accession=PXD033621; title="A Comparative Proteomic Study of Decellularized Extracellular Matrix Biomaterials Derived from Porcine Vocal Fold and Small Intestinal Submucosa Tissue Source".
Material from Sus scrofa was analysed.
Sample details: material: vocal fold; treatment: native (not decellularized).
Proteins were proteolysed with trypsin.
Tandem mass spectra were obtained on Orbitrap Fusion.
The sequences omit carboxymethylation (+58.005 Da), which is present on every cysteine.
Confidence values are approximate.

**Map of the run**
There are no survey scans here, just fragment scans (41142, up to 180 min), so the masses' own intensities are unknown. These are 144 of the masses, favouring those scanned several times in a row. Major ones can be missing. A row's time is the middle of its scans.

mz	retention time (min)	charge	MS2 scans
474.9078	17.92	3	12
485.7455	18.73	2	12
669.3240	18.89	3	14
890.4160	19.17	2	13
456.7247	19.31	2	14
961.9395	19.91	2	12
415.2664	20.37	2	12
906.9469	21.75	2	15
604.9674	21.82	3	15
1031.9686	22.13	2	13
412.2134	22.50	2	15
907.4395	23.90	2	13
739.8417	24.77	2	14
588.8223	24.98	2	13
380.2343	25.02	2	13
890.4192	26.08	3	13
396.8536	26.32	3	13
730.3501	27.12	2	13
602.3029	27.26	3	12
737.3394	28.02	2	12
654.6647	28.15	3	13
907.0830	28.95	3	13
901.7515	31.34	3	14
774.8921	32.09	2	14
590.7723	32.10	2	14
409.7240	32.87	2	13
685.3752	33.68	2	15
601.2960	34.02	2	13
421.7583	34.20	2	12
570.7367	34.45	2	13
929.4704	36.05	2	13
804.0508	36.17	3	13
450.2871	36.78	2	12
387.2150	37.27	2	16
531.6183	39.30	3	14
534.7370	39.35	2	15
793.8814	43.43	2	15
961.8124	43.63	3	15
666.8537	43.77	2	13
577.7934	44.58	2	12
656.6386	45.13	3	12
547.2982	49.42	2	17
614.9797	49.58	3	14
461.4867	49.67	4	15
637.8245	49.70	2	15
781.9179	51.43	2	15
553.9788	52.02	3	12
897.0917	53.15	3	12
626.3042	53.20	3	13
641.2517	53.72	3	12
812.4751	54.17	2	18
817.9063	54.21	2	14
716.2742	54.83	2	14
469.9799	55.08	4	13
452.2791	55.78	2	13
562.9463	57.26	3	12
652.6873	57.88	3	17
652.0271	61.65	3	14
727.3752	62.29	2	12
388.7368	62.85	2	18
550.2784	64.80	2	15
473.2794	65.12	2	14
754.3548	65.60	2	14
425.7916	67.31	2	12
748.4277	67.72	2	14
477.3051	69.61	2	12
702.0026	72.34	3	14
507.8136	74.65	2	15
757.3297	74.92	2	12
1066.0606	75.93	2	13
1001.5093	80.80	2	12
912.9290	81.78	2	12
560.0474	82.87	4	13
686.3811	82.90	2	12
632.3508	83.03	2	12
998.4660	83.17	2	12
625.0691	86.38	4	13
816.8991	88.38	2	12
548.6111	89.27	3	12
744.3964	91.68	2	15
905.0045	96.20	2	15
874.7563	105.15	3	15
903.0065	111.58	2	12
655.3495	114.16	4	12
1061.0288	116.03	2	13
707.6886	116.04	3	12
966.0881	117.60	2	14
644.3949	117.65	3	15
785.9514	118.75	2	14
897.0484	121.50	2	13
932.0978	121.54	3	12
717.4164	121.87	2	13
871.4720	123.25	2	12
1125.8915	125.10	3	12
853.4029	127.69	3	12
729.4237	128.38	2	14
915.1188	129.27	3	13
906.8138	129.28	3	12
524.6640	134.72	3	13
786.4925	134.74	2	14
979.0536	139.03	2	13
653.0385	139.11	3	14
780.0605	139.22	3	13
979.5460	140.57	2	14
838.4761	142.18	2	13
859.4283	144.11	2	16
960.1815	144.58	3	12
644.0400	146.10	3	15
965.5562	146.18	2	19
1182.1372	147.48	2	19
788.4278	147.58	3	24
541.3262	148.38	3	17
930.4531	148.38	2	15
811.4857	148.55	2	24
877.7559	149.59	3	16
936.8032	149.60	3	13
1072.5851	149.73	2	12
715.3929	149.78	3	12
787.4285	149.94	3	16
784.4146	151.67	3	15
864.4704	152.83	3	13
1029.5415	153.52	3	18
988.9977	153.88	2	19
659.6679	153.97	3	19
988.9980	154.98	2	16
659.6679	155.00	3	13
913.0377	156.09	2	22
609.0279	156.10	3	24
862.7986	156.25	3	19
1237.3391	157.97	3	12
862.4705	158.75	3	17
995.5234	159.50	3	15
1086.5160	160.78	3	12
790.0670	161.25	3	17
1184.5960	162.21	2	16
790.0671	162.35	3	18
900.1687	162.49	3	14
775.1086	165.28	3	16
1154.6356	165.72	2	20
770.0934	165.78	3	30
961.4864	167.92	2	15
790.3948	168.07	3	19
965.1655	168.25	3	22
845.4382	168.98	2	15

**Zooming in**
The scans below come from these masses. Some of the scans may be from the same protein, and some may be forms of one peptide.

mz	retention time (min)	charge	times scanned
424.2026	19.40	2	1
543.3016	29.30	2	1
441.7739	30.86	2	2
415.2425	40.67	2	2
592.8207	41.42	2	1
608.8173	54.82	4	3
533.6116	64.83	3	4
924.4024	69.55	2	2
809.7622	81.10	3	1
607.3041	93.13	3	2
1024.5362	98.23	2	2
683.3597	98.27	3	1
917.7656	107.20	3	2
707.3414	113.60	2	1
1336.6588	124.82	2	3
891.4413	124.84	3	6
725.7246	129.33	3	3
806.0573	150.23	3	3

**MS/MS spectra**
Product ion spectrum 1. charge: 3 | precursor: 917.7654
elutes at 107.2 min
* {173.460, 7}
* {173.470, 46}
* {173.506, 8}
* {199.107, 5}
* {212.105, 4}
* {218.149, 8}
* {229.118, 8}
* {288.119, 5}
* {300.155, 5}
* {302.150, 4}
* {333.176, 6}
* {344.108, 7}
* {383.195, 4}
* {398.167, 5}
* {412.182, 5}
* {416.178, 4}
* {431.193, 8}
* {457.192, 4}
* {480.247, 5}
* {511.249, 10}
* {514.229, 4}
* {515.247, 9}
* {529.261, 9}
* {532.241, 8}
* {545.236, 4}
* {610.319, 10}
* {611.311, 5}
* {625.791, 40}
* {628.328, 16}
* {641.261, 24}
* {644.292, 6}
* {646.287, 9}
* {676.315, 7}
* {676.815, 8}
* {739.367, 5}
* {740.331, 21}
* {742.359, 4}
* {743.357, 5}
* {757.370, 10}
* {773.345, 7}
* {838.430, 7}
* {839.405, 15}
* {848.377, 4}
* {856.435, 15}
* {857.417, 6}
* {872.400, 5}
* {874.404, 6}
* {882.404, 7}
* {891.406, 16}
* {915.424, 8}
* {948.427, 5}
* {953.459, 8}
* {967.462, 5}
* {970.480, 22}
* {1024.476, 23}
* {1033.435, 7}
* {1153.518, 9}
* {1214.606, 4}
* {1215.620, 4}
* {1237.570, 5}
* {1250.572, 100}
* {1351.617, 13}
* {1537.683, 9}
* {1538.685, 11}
Best match: IDATQVEVNPFGETPEGQVVCFDAK (secure, 99%)
Annotated peaks:
int TP 199.107
int NP 212.105
y2 218.149
b2 229.118
int DAT 288.119
b3 300.155
int PFG 302.150
y3 333.176
b4-H2O 383.195
int PEGQ 412.182
int DATQ 416.178
int PFGE 431.193
int ETPE 457.192
y4 480.247
b5-H2O 511.249
b5 529.261
int PFGET 532.241
b6-H2O 610.319
b6-NH3 611.311
y11^2+ 625.791
b6 628.328
y5 641.261
y12^2+ 676.315
y12^2+ isotope 676.815
b7-H2O 739.367
y6 740.331
b7 757.370
b8-H2O 838.430
y7 839.405
b8 856.435
y16-H2O^2+ 882.404
y16^2+ 891.406
y17^2+ 948.427
b9-NH3 953.459
y8 967.462
b9 970.480
y9 1024.476
y10 1153.518
b11 1214.606
y11 1250.572
y12 1351.617
y14 1537.683
y14 isotope 1538.685

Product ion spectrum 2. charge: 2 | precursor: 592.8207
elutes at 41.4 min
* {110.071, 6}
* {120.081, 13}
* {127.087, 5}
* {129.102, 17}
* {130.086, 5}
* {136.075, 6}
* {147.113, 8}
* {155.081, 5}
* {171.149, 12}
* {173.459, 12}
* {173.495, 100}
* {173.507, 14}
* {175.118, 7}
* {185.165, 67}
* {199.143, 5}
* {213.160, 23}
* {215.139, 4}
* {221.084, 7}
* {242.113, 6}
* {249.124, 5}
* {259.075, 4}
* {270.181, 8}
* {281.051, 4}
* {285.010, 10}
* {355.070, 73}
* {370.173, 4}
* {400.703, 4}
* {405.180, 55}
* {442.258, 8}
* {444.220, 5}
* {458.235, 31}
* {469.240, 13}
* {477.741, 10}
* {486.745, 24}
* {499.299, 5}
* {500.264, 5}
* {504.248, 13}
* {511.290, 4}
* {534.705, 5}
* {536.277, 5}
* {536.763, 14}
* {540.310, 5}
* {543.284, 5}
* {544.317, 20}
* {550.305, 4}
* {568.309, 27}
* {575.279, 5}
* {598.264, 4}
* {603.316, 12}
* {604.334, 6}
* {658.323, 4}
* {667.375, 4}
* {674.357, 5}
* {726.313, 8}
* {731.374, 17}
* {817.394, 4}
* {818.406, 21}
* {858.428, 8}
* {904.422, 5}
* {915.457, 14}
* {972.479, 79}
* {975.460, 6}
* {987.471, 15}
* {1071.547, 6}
Best match: IVGPSGAVVPCK (secure, 99%)
Annotated peaks:
int GP-CO 127.087
y1-H2O 129.102
y1-NH3 130.086
y1 147.113
int GP 155.081
a2 185.165
b2 213.160
int GPS 242.113
int PC 259.075
b3 270.181
y8-H2O^2+ 400.703
y3 405.180
y9^2+ 458.235
y10-H2O^2+ 477.741
y10^2+ 486.745
y4 504.248
b6 511.290
y11^2+ 536.277
y5 603.316
y6 674.357
y7 731.374
y8 818.406
y9 915.457
y10 972.479
y11 1071.547
Likely also present: VVESLDVGPDR [z=2] - y1 175.118, b2 199.143, y4 444.220, y5 543.284, y8 858.428, y9 987.471

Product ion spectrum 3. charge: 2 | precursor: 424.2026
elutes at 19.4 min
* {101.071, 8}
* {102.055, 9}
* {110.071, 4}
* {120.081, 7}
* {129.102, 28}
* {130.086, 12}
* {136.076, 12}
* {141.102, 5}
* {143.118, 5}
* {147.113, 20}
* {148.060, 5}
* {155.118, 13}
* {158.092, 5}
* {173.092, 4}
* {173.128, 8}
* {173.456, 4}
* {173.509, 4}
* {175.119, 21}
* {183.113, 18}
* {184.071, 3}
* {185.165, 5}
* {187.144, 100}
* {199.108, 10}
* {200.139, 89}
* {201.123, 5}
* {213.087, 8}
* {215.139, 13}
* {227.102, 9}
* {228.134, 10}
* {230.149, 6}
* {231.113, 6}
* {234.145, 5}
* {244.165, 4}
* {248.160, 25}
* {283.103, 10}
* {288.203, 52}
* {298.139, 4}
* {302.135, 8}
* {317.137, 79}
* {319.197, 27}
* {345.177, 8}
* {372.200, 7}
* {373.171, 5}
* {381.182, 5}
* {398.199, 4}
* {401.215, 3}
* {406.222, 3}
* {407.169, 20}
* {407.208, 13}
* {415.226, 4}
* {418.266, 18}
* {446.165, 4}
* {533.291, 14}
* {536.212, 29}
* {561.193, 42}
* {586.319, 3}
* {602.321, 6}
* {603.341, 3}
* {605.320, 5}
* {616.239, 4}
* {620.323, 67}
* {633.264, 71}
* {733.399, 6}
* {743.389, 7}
Best match: TIPEACR (probable, 90%)
Annotated peaks:
immonium E 102.055
y1-NH3 158.092
y1 175.119
a2 187.144
b2 215.139
int PEA 298.139
y5^2+ 317.137
y3 407.169
y4 536.212
y5-NH3 616.239
y5 633.264

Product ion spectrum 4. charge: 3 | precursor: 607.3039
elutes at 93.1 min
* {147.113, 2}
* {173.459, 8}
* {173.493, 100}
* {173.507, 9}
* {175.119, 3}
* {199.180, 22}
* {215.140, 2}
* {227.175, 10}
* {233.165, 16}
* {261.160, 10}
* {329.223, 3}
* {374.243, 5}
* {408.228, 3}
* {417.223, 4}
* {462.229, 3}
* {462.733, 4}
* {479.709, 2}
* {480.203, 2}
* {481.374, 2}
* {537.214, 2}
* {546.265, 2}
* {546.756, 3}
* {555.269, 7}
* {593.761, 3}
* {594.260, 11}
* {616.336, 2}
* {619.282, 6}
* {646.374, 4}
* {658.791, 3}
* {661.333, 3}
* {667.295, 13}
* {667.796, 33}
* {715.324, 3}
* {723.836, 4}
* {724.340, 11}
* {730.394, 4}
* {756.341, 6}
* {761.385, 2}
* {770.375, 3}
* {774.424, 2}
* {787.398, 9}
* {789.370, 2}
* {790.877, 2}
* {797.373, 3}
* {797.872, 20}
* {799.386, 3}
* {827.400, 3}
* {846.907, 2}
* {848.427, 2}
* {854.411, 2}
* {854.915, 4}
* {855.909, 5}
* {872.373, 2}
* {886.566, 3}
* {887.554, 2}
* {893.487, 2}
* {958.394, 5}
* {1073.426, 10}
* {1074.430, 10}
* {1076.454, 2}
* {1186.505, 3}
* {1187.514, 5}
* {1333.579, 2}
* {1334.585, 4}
Best match: ILFIFIDSDHSDNQR (secure, 99%)
Annotated peaks:
y1 175.119
a2 199.180
b2 227.175
b3 374.243
int FIF 408.228
y3 417.223
y8^2+ 479.709
y9^2+ 537.214
y10^2+ 593.761
y5 619.282
y11-NH3^2+ 658.791
y11^2+ 667.295
y12-NH3^2+ 715.324
y12^2+ 723.836
y6 756.341
y13^2+ 797.373
y8 958.394
y9 1073.426
y9 isotope 1074.430
y10 1186.505
y11 1333.579

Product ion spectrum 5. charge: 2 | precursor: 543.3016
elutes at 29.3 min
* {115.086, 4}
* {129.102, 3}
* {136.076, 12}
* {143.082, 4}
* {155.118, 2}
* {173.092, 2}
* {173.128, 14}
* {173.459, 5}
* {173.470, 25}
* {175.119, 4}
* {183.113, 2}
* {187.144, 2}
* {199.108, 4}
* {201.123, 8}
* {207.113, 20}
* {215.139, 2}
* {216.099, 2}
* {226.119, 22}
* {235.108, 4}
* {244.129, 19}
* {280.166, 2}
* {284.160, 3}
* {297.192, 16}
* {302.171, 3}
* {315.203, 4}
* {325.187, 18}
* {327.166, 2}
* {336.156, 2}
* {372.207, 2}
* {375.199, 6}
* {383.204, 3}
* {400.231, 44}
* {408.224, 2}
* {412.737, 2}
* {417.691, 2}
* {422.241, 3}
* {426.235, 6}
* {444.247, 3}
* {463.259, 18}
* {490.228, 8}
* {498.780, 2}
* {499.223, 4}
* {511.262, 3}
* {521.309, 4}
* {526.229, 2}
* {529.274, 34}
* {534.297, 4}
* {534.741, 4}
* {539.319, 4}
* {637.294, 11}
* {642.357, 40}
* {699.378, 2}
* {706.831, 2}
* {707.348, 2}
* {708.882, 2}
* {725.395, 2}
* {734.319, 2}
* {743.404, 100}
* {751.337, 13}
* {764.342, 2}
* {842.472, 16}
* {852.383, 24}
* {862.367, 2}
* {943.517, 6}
Best match: AATVTLEPAGR (secure, 99%)
Annotated peaks:
a2 115.086
b2 143.082
int AT 173.092
int TV-CO 173.128
y1 175.119
int TV-H2O 183.113
int TL-CO 187.144
int TV 201.123
int TL 215.139
b3-H2O 226.119
b3 244.129
int TVT-H2O 284.160
int TVT 302.171
b4-H2O 325.187
y7^2+ 372.207
y4-NH3 383.204
y4 400.231
y8-H2O^2+ 412.737
b5-H2O 426.235
b5 444.247
y9-H2O^2+ 463.259
y10-H2O^2+ 498.780
y5-H2O 511.262
y5 529.274
parent-H2O^2+ 534.297
b6-H2O 539.319
y6 642.357
y7-H2O 725.395
y7 743.404
y8 842.472
y9 943.517

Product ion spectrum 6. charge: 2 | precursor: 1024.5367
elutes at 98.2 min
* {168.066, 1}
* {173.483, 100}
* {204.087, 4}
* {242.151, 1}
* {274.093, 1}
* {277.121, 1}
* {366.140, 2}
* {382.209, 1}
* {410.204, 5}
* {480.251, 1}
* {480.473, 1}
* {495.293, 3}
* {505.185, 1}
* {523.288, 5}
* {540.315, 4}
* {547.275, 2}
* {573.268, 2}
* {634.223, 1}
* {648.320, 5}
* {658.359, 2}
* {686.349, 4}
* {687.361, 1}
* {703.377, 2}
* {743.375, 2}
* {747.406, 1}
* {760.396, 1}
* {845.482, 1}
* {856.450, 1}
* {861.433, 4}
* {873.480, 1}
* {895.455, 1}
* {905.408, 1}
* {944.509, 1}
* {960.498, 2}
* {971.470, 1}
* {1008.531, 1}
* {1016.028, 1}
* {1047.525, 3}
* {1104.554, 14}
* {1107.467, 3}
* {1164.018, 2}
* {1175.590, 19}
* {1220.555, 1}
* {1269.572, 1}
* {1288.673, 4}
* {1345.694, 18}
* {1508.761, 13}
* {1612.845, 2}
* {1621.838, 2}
Best match: AGLANLYGIAGSVNVTGDEVK (secure, 99%)
Annotated peaks:
b3 242.151
b5-NH3 410.204
b6-NH3 523.288
b6 540.315
y5 547.275
y6 648.320
b7-NH3 686.349
b7 703.377
b8-NH3 743.375
b8 760.396
a9 845.482
b9-NH3 856.450
y8 861.433
b9 873.480
y18-NH3^2+ 895.455
b10 944.509
y9 960.498
parent-NH3^2+ 1016.028
y10 1047.525
y11 1104.554
y12 1175.590
y13 1288.673
y14 1345.694
y15 1508.761
y16 1621.838

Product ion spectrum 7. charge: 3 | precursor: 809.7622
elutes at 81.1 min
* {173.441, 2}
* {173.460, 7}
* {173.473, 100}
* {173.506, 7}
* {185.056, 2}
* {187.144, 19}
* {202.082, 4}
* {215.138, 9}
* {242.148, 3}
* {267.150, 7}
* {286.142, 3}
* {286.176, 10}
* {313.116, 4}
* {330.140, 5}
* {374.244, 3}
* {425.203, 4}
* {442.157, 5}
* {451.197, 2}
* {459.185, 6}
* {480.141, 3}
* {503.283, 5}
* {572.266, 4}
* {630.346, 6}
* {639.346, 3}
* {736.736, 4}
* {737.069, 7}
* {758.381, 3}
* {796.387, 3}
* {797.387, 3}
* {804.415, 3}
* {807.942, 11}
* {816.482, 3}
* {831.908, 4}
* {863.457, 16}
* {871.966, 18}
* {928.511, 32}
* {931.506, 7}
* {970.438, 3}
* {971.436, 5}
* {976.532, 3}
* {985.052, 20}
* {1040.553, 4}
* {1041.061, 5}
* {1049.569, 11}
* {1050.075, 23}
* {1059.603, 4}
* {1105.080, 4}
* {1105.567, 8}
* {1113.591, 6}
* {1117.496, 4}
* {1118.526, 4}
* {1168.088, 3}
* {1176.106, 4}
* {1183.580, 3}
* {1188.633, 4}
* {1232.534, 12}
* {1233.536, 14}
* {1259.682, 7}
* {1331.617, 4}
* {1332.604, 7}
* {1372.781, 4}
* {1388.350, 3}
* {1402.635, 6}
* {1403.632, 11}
Best match: SNQELLQNQLAEKDSLIENLK (secure, 99%)
Annotated peaks:
b2-NH3 185.056
b2 202.082
b3-NH3 313.116
b3 330.140
y3 374.244
b4-NH3 442.157
b4 459.185
y4 503.283
b5 572.266
y11^2+ 630.346
b7-NH3 796.387
b14-H2O^2+ 797.387
y14^2+ 807.942
y7 816.482
y15-NH3^2+ 863.457
y15^2+ 871.966
y16^2+ 928.511
y8 931.506
y17-NH3^2+ 976.532
y17^2+ 985.052
y18-NH3^2+ 1041.061
y18^2+ 1049.569
y18^2+ isotope 1050.075
y9 1059.603
y19-NH3^2+ 1105.080
y19^2+ 1113.591
y10 1188.633
y11 1259.682
y12 1372.781

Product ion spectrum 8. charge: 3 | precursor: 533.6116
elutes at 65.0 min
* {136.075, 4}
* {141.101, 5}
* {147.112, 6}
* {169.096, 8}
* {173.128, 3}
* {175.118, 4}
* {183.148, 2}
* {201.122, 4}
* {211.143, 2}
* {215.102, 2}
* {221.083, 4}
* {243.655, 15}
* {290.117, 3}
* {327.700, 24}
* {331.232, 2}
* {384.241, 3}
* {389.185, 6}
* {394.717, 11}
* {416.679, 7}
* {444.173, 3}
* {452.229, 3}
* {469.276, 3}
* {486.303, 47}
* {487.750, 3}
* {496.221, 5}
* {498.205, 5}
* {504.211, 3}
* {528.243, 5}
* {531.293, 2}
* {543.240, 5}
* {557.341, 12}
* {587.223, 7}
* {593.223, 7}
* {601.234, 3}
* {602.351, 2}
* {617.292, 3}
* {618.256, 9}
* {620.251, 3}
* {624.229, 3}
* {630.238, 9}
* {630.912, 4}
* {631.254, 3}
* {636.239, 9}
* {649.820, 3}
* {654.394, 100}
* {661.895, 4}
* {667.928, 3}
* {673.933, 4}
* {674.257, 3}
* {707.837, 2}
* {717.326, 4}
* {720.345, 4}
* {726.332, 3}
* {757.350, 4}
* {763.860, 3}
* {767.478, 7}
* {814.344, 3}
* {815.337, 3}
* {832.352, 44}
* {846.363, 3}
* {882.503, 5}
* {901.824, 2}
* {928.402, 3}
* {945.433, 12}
Best match: CKVN(+0.98)NVDLPAPITR (probable, 90%) or CKVNN(+0.98)VDLPAPITR (outside chance, 10%)
Annotated peaks under the best match:
int PA-CO 141.101
int PA 169.096
y1 175.118
int LP-CO 183.148
int LP 211.143
int VN(+0.98) 215.102
y4^2+ 243.655
b2 290.117
y6^2+ 327.700
y7^2+ 384.241
b3 389.185
b7^2+ 416.679
int N(+0.98)NVD 444.173
y4-NH3 469.276
y4 486.303
b4 504.211
y5 557.341
b5-NH3 601.234
b5 618.256
y6 654.394
b6 717.326
y7 767.478
b7-H2O 814.344
b7 832.352
y8 882.503
b8-NH3 928.402
b8 945.433

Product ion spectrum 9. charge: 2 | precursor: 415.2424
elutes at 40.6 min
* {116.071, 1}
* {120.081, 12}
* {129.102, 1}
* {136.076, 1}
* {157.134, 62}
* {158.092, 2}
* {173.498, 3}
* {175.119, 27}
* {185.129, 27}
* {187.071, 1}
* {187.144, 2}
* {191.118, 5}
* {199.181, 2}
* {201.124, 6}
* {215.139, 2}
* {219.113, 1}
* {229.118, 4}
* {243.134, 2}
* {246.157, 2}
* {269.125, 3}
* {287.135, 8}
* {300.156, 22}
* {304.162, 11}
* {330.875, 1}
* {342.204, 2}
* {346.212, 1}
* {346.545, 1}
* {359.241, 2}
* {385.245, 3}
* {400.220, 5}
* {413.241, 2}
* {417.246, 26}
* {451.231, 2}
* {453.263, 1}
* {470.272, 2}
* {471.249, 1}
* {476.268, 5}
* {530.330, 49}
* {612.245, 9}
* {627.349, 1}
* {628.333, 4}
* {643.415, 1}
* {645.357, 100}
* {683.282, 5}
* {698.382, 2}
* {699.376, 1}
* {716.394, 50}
Best match: LADLIER (probable, 90%)
Annotated peaks:
a2 157.134
y1-NH3 158.092
y1 175.119
b2 185.129
int AD 187.071
int DL-CO 201.124
int IE-CO 215.139
int DL 229.118
int IE 243.134
y2-NH3 287.135
b3 300.156
y2 304.162
int DLI 342.204
a4 385.245
y3-NH3 400.220
b4 413.241
y3 417.246
y4 530.330
y5-H2O 627.349
y5-NH3 628.333
y5 645.357
y6-H2O 698.382
y6 716.394

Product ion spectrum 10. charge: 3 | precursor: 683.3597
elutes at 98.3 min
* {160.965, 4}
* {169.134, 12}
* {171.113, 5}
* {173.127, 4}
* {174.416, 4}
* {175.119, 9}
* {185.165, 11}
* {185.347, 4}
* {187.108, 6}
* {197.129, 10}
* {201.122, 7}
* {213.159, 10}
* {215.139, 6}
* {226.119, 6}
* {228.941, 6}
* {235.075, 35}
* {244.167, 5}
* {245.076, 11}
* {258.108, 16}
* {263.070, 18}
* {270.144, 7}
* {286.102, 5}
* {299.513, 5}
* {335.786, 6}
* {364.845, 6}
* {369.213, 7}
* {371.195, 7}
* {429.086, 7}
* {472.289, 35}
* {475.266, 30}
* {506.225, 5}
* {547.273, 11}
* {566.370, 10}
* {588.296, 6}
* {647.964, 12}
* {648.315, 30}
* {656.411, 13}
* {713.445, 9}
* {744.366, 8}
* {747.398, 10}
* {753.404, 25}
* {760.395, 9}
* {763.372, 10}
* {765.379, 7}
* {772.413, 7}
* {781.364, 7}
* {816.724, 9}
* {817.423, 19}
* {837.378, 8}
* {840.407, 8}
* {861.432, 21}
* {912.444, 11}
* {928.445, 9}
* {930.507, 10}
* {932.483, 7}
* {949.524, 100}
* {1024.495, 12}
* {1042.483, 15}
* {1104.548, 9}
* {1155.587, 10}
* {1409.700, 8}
The same neutral mass as scan 6, at another charge and at about the same time. Shared peaks include that scan's b8, y5, y6, y8 and y11.
Best match: AGLANLYGIAGSVNVTGDEVK (probable, 90%)
Annotated peaks:
y5 547.273
y12^2+ 588.296
y6 648.315
y7 747.398
b8 760.395
y8 861.432
y11 1104.548

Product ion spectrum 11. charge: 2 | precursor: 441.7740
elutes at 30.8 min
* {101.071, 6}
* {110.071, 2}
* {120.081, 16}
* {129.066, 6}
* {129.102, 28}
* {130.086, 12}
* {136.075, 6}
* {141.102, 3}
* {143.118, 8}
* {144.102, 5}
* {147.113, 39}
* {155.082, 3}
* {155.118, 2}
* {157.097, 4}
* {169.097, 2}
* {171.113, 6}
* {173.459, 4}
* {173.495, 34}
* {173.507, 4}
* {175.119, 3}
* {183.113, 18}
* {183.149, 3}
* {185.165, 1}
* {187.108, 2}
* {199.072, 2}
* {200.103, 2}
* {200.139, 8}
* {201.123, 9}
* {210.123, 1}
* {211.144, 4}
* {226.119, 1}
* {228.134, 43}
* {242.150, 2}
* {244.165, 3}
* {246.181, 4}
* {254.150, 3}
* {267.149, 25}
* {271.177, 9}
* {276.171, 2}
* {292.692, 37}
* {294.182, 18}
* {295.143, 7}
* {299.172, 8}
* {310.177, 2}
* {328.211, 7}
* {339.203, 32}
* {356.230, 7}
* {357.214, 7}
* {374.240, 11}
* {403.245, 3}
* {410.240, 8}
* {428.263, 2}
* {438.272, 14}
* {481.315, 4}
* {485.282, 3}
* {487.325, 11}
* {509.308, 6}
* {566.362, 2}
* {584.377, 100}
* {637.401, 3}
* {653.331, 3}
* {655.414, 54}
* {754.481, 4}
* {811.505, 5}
Best match: AGVAPLQVK (secure, 99%)
Annotated peaks:
a2 101.071
b2 129.066
y1-H2O 129.102
y1-NH3 130.086
int AP-CO 141.102
int VA-CO 143.118
y1 147.113
int GV 157.097
int AP 169.097
int VA 171.113
int PL-CO 183.149
a3 200.139
b3-H2O 210.123
int PL 211.144
b3 228.134
int LQ 242.150
y4^2+ 244.165
y2 246.181
a4 271.177
y5^2+ 292.692
b4 299.172
y6^2+ 328.211
int PLQ 339.203
y3-H2O 356.230
y3-NH3 357.214
y3 374.240
int APLQ 410.240
int PLQV 438.272
a6 481.315
y4 487.325
b6 509.308
y5 584.377
y6 655.414
y7 754.481
y8 811.505

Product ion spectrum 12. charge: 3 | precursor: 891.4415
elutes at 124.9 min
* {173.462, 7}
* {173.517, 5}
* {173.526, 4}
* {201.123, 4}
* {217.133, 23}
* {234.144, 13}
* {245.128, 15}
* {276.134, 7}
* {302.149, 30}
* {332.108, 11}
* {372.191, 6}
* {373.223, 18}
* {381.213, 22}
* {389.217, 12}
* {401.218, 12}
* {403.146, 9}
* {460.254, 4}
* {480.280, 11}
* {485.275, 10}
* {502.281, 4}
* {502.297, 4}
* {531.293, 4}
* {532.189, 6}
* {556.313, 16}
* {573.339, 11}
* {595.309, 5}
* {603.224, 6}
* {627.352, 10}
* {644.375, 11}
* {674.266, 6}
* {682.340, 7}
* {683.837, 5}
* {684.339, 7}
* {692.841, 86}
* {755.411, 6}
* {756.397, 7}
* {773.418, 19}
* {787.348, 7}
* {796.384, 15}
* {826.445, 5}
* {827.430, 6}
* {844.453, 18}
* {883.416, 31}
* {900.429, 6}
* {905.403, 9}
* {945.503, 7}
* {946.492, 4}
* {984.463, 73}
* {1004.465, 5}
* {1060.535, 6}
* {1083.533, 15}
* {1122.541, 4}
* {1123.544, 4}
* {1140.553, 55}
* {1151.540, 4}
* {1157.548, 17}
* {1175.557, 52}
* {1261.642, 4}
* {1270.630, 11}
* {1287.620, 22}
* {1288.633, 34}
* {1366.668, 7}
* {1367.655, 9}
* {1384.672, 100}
Best match: QFLLAAEATDDIPFGVTSNSDVFSK (secure, 99%)
Annotated peaks:
int VT 201.123
int PF-CO 217.133
y2 234.144
int PF 245.128
b2 276.134
int PFG 302.149
int TDD 332.108
b3-NH3 372.191
y3 381.213
b3 389.217
int PFGV 401.218
int ATDD 403.146
y4 480.280
b4-NH3 485.275
b4 502.297
b5-NH3 556.313
b5 573.339
y5 595.309
b6-NH3 627.352
b6 644.375
y6 682.340
y13-H2O^2+ 683.837
y13-H2O^2+ isotope 684.339
y13^2+ 692.841
b7-H2O 755.411
b7-NH3 756.397
b7 773.418
y7 796.384
b8-H2O 826.445
b8-NH3 827.430
b8 844.453
y8 883.416
b9 945.503
y9 984.463
b10 1060.535
y10 1083.533
y11-H2O 1122.541
y11-H2O isotope 1123.544
y11 1140.553
b11-H2O 1157.548
b11 1175.557
b12-H2O 1270.630
y12 1287.620
b12 1288.633
y13-H2O 1366.668
y13-NH3 1367.655
y13 1384.672

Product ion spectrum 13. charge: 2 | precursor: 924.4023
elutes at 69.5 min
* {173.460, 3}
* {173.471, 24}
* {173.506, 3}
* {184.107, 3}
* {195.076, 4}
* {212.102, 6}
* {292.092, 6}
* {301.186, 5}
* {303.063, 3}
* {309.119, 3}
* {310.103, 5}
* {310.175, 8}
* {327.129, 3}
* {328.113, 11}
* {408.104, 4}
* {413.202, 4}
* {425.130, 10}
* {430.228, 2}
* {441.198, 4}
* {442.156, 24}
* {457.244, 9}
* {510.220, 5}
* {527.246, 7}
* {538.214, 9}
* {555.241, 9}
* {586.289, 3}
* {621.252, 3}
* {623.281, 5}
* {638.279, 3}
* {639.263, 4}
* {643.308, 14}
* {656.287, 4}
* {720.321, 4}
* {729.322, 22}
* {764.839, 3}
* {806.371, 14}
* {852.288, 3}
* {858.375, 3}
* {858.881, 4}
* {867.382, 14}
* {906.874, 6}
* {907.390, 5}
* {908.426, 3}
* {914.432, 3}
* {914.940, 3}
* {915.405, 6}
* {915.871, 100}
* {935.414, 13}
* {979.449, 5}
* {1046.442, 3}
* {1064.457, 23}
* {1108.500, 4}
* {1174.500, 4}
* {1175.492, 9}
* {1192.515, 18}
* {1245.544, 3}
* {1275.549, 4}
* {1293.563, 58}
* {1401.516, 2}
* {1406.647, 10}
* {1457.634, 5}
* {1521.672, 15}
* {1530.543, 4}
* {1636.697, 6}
Best match: NPDDITQEEYGEFYK (secure, 99%)
Annotated peaks:
a2 184.107
b2-NH3 195.076
b2 212.102
b3-H2O 309.119
b3-NH3 310.103
y2 310.175
b3 327.129
int PDD 328.113
b4-NH3 425.130
int PDDI 441.198
b4 442.156
y3 457.244
a5 527.246
b5-NH3 538.214
b5 555.241
y4 586.289
b6-H2O 638.279
b6-NH3 639.263
y5 643.308
b6 656.287
y6 806.371
y14-H2O^2+ 858.375
y14-H2O^2+ isotope 858.881
y14^2+ 867.382
y7 935.414
y8-H2O 1046.442
y8 1064.457
y9-H2O 1174.500
y9-NH3 1175.492
y9 1192.515
y10-H2O 1275.549
y10 1293.563
y11 1406.647
y12 1521.672
y13 1636.697

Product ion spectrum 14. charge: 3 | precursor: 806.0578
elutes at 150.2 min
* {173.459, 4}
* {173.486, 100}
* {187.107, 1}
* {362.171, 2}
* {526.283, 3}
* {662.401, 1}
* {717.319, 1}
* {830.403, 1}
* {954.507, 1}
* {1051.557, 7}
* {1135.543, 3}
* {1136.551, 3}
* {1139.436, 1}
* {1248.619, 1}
Best match: VFIMDNCEELIPEYLNFIR (uncertain, 60%)
Annotated peaks:
y8^2+ 526.283
y5 662.401
y7 954.507
y8 1051.557
b9 1139.436
Likely also present: DVFLGTFLYEYSR [z=2] - b3 362.171, y5 717.319, y6 830.403, y9 1135.543

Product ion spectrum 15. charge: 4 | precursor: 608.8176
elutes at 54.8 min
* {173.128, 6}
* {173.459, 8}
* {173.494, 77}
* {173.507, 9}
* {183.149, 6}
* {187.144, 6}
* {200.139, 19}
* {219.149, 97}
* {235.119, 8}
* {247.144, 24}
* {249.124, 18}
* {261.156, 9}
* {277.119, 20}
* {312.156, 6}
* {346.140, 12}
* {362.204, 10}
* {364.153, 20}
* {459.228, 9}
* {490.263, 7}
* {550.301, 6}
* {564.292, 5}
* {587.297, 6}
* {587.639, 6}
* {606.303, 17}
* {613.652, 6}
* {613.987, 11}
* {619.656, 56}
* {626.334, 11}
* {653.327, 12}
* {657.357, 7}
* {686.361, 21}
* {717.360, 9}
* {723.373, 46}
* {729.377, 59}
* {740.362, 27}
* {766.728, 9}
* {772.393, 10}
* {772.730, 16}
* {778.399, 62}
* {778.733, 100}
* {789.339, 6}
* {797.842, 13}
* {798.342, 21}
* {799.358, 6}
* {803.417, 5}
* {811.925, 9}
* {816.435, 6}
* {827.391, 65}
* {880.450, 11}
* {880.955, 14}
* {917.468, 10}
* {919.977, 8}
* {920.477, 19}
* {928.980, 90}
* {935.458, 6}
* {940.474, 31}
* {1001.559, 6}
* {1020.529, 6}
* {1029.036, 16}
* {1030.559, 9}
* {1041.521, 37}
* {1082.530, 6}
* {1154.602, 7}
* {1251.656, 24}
Best match: VFESLPHENKPLTLSSYQTNK (secure, 99%)
Annotated peaks:
a2 219.149
int PH 235.119
b2 247.144
int FE-CO 249.124
y2 261.156
int FE 277.119
int FES-H2O 346.140
y3 362.204
int FES 364.153
y4 490.263
int PHENK 606.303
y16^3+ 619.656
y11^2+ 626.334
y5 653.327
y17^3+ 657.357
y18^3+ 686.361
y19^3+ 729.377
y6 740.362
y20^3+ 778.399
y20^3+ isotope 778.733
y14-NH3^2+ 803.417
y14^2+ 811.925
y7 827.391
y15^2+ 880.450
y15^2+ isotope 880.955
y16-H2O^2+ 919.977
y16^2+ 928.980
y8 940.474
y18-NH3^2+ 1020.529
y18^2+ 1029.036
y9 1041.521
y10 1154.602
y11 1251.656

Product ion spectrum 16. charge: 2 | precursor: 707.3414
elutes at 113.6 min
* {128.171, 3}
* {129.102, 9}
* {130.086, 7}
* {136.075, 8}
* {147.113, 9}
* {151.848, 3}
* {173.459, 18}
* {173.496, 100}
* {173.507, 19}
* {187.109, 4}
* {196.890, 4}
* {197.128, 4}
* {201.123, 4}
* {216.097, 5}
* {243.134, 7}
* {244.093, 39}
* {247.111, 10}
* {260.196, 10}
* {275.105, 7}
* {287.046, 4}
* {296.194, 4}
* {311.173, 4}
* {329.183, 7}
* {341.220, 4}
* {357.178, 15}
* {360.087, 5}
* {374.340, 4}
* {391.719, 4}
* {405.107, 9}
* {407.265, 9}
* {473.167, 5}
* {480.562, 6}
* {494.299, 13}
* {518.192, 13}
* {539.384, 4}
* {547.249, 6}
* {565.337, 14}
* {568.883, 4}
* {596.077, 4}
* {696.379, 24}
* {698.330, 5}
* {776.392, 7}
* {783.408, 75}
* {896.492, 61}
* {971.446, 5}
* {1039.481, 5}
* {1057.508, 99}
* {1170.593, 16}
Best match: GGELCLSMASFLK (secure, 99%)
Annotated peaks:
y1-H2O 129.102
y1-NH3 130.086
y1 147.113
int LS 201.123
a3 216.097
int EL 243.134
b3 244.093
int LC-CO 247.111
y2 260.196
int LC 275.105
a4 329.183
b4 357.178
y3 407.265
y4 494.299
b5 518.192
y5 565.337
y6 696.379
parent-H2O^2+ 698.330
y7 783.408
y8 896.492
y9 1057.508
y10 1170.593

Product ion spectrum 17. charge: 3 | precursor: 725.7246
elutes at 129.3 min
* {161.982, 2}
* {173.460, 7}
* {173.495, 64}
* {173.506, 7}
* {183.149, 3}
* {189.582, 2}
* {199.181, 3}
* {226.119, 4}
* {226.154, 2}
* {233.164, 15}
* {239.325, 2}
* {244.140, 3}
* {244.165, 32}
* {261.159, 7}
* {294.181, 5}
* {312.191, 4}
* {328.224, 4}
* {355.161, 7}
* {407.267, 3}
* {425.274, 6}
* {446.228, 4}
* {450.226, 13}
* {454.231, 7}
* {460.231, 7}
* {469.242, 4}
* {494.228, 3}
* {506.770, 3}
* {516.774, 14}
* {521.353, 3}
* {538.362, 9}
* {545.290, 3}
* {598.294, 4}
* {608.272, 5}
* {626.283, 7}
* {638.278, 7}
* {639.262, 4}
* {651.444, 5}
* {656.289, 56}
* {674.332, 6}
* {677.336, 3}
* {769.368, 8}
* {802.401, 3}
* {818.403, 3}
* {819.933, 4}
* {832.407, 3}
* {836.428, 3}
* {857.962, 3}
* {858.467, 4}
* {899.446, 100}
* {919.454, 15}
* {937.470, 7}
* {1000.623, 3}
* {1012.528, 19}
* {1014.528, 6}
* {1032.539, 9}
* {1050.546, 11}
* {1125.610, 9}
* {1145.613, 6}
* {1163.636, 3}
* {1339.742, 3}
Best match: LFDSYPITLIIPQEVSDPK (secure, 99%)
Annotated peaks:
int PQ 226.119
y2-H2O 226.154
a2 233.164
y2 244.165
b2 261.159
int PIT-H2O 294.181
int PIT 312.191
int ITL 328.224
int PQE 355.161
int PITL 425.274
y4 446.228
y8^2+ 450.226
int PQEV 454.231
y9^2+ 506.770
int PITLI 538.362
y5 545.290
b5-H2O 608.272
b5 626.283
int PITLII 651.444
int PQEVSD 656.289
y6 674.332
y7 802.401
b7-H2O 818.403
b7 836.428
y8 899.446
b8-H2O 919.454
b8 937.470
y9 1012.528
b9-H2O 1032.539
b9 1050.546
y10 1125.610
b10-H2O 1145.613
b10 1163.636
y12 1339.742

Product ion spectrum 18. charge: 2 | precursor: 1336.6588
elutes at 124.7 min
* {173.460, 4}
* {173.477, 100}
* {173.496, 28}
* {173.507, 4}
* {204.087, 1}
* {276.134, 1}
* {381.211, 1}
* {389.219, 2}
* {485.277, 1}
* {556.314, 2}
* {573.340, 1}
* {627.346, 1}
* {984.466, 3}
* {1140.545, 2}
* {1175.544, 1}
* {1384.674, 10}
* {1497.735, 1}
The same neutral mass as scan 12, in a different charge state and at about the same time. The peaks in common include scan 12's b2, b3, b5, b11, y3, y9, y11 and y13.
Best match: QFLLAAEATDDIPFGVTSNSDVFSK (probable, 90%)
Annotated peaks:
b2 276.134
y3 381.211
b3 389.219
b4-NH3 485.277
b5-NH3 556.314
b5 573.340
b6-NH3 627.346
y9 984.466
y11 1140.545
b11 1175.544
y13 1384.674
y14 1497.735

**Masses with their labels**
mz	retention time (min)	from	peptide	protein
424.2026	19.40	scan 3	TIPEACR	FBLN5
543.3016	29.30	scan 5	AATVTLEPAGR	ACOT2 thioesterase (A0A8D0Z4Y6)
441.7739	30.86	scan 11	AGVAPLQVK	Filamin-A isoform 2 (A0A480RY97)
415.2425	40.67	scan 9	LADLIER	-
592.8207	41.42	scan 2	IVGPSGAVVPCK	Filamin-A isoform 2 (A0A480RY97)
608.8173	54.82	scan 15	VFESLPHENKPLTLSSYQTNK	CSTB
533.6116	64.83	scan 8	CKVN(+0.98)NVDLPAPITR (site uncertain)	IGHG
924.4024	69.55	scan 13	NPDDITQEEYGEFYK	a variant or close relative of HSP90AA1
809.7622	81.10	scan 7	SNQELLQNQLAEKDSLIENLK	General vesicular transport factor p115 (A0A480JSR1)
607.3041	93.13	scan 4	ILFIFIDSDHSDNQR	Protein disulfide-isomerase (A0A8D0VI39)
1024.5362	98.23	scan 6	AGLANLYGIAGSVNVTGDEVK	FBP2
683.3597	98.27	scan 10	AGLANLYGIAGSVNVTGDEVK	FBP2
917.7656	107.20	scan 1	IDATQVEVNPFGETPEGQVVCFDAK	SUCLG2
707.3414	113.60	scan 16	GGELCLSMASFLK	ACOT2 thioesterase (A0A8D0Z4Y6)
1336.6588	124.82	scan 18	QFLLAAEATDDIPFGVTSNSDVFSK	Protein disulfide-isomerase (A0A8D0VI39)
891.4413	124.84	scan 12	QFLLAAEATDDIPFGVTSNSDVFSK	Protein disulfide-isomerase (A0A8D0VI39)
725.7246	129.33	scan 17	LFDSYPITLIIPQEVSDPK	CLU
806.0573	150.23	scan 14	VFIMDNCEELIPEYLNFIR (uncertain)	HSP90AA1, if the peptide is right

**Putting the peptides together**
- Scans 2 and 11: 2 peptides of Filamin-A isoform 2 (A0A480RY97). These scans cover residues 1008-1019 and 1478-1486 of its 2647 residues.
- Scans 4, 12 and 18: 2 peptides of Protein disulfide-isomerase (A0A8D0VI39). These scans cover residues 168-192 and 283-297 of its 505 residues.
- Scans 5 and 16: 2 peptides of ACOT2 thioesterase (A0A8D0Z4Y6). These scans cover residues 67-77 and 299-311 of its 486 residues.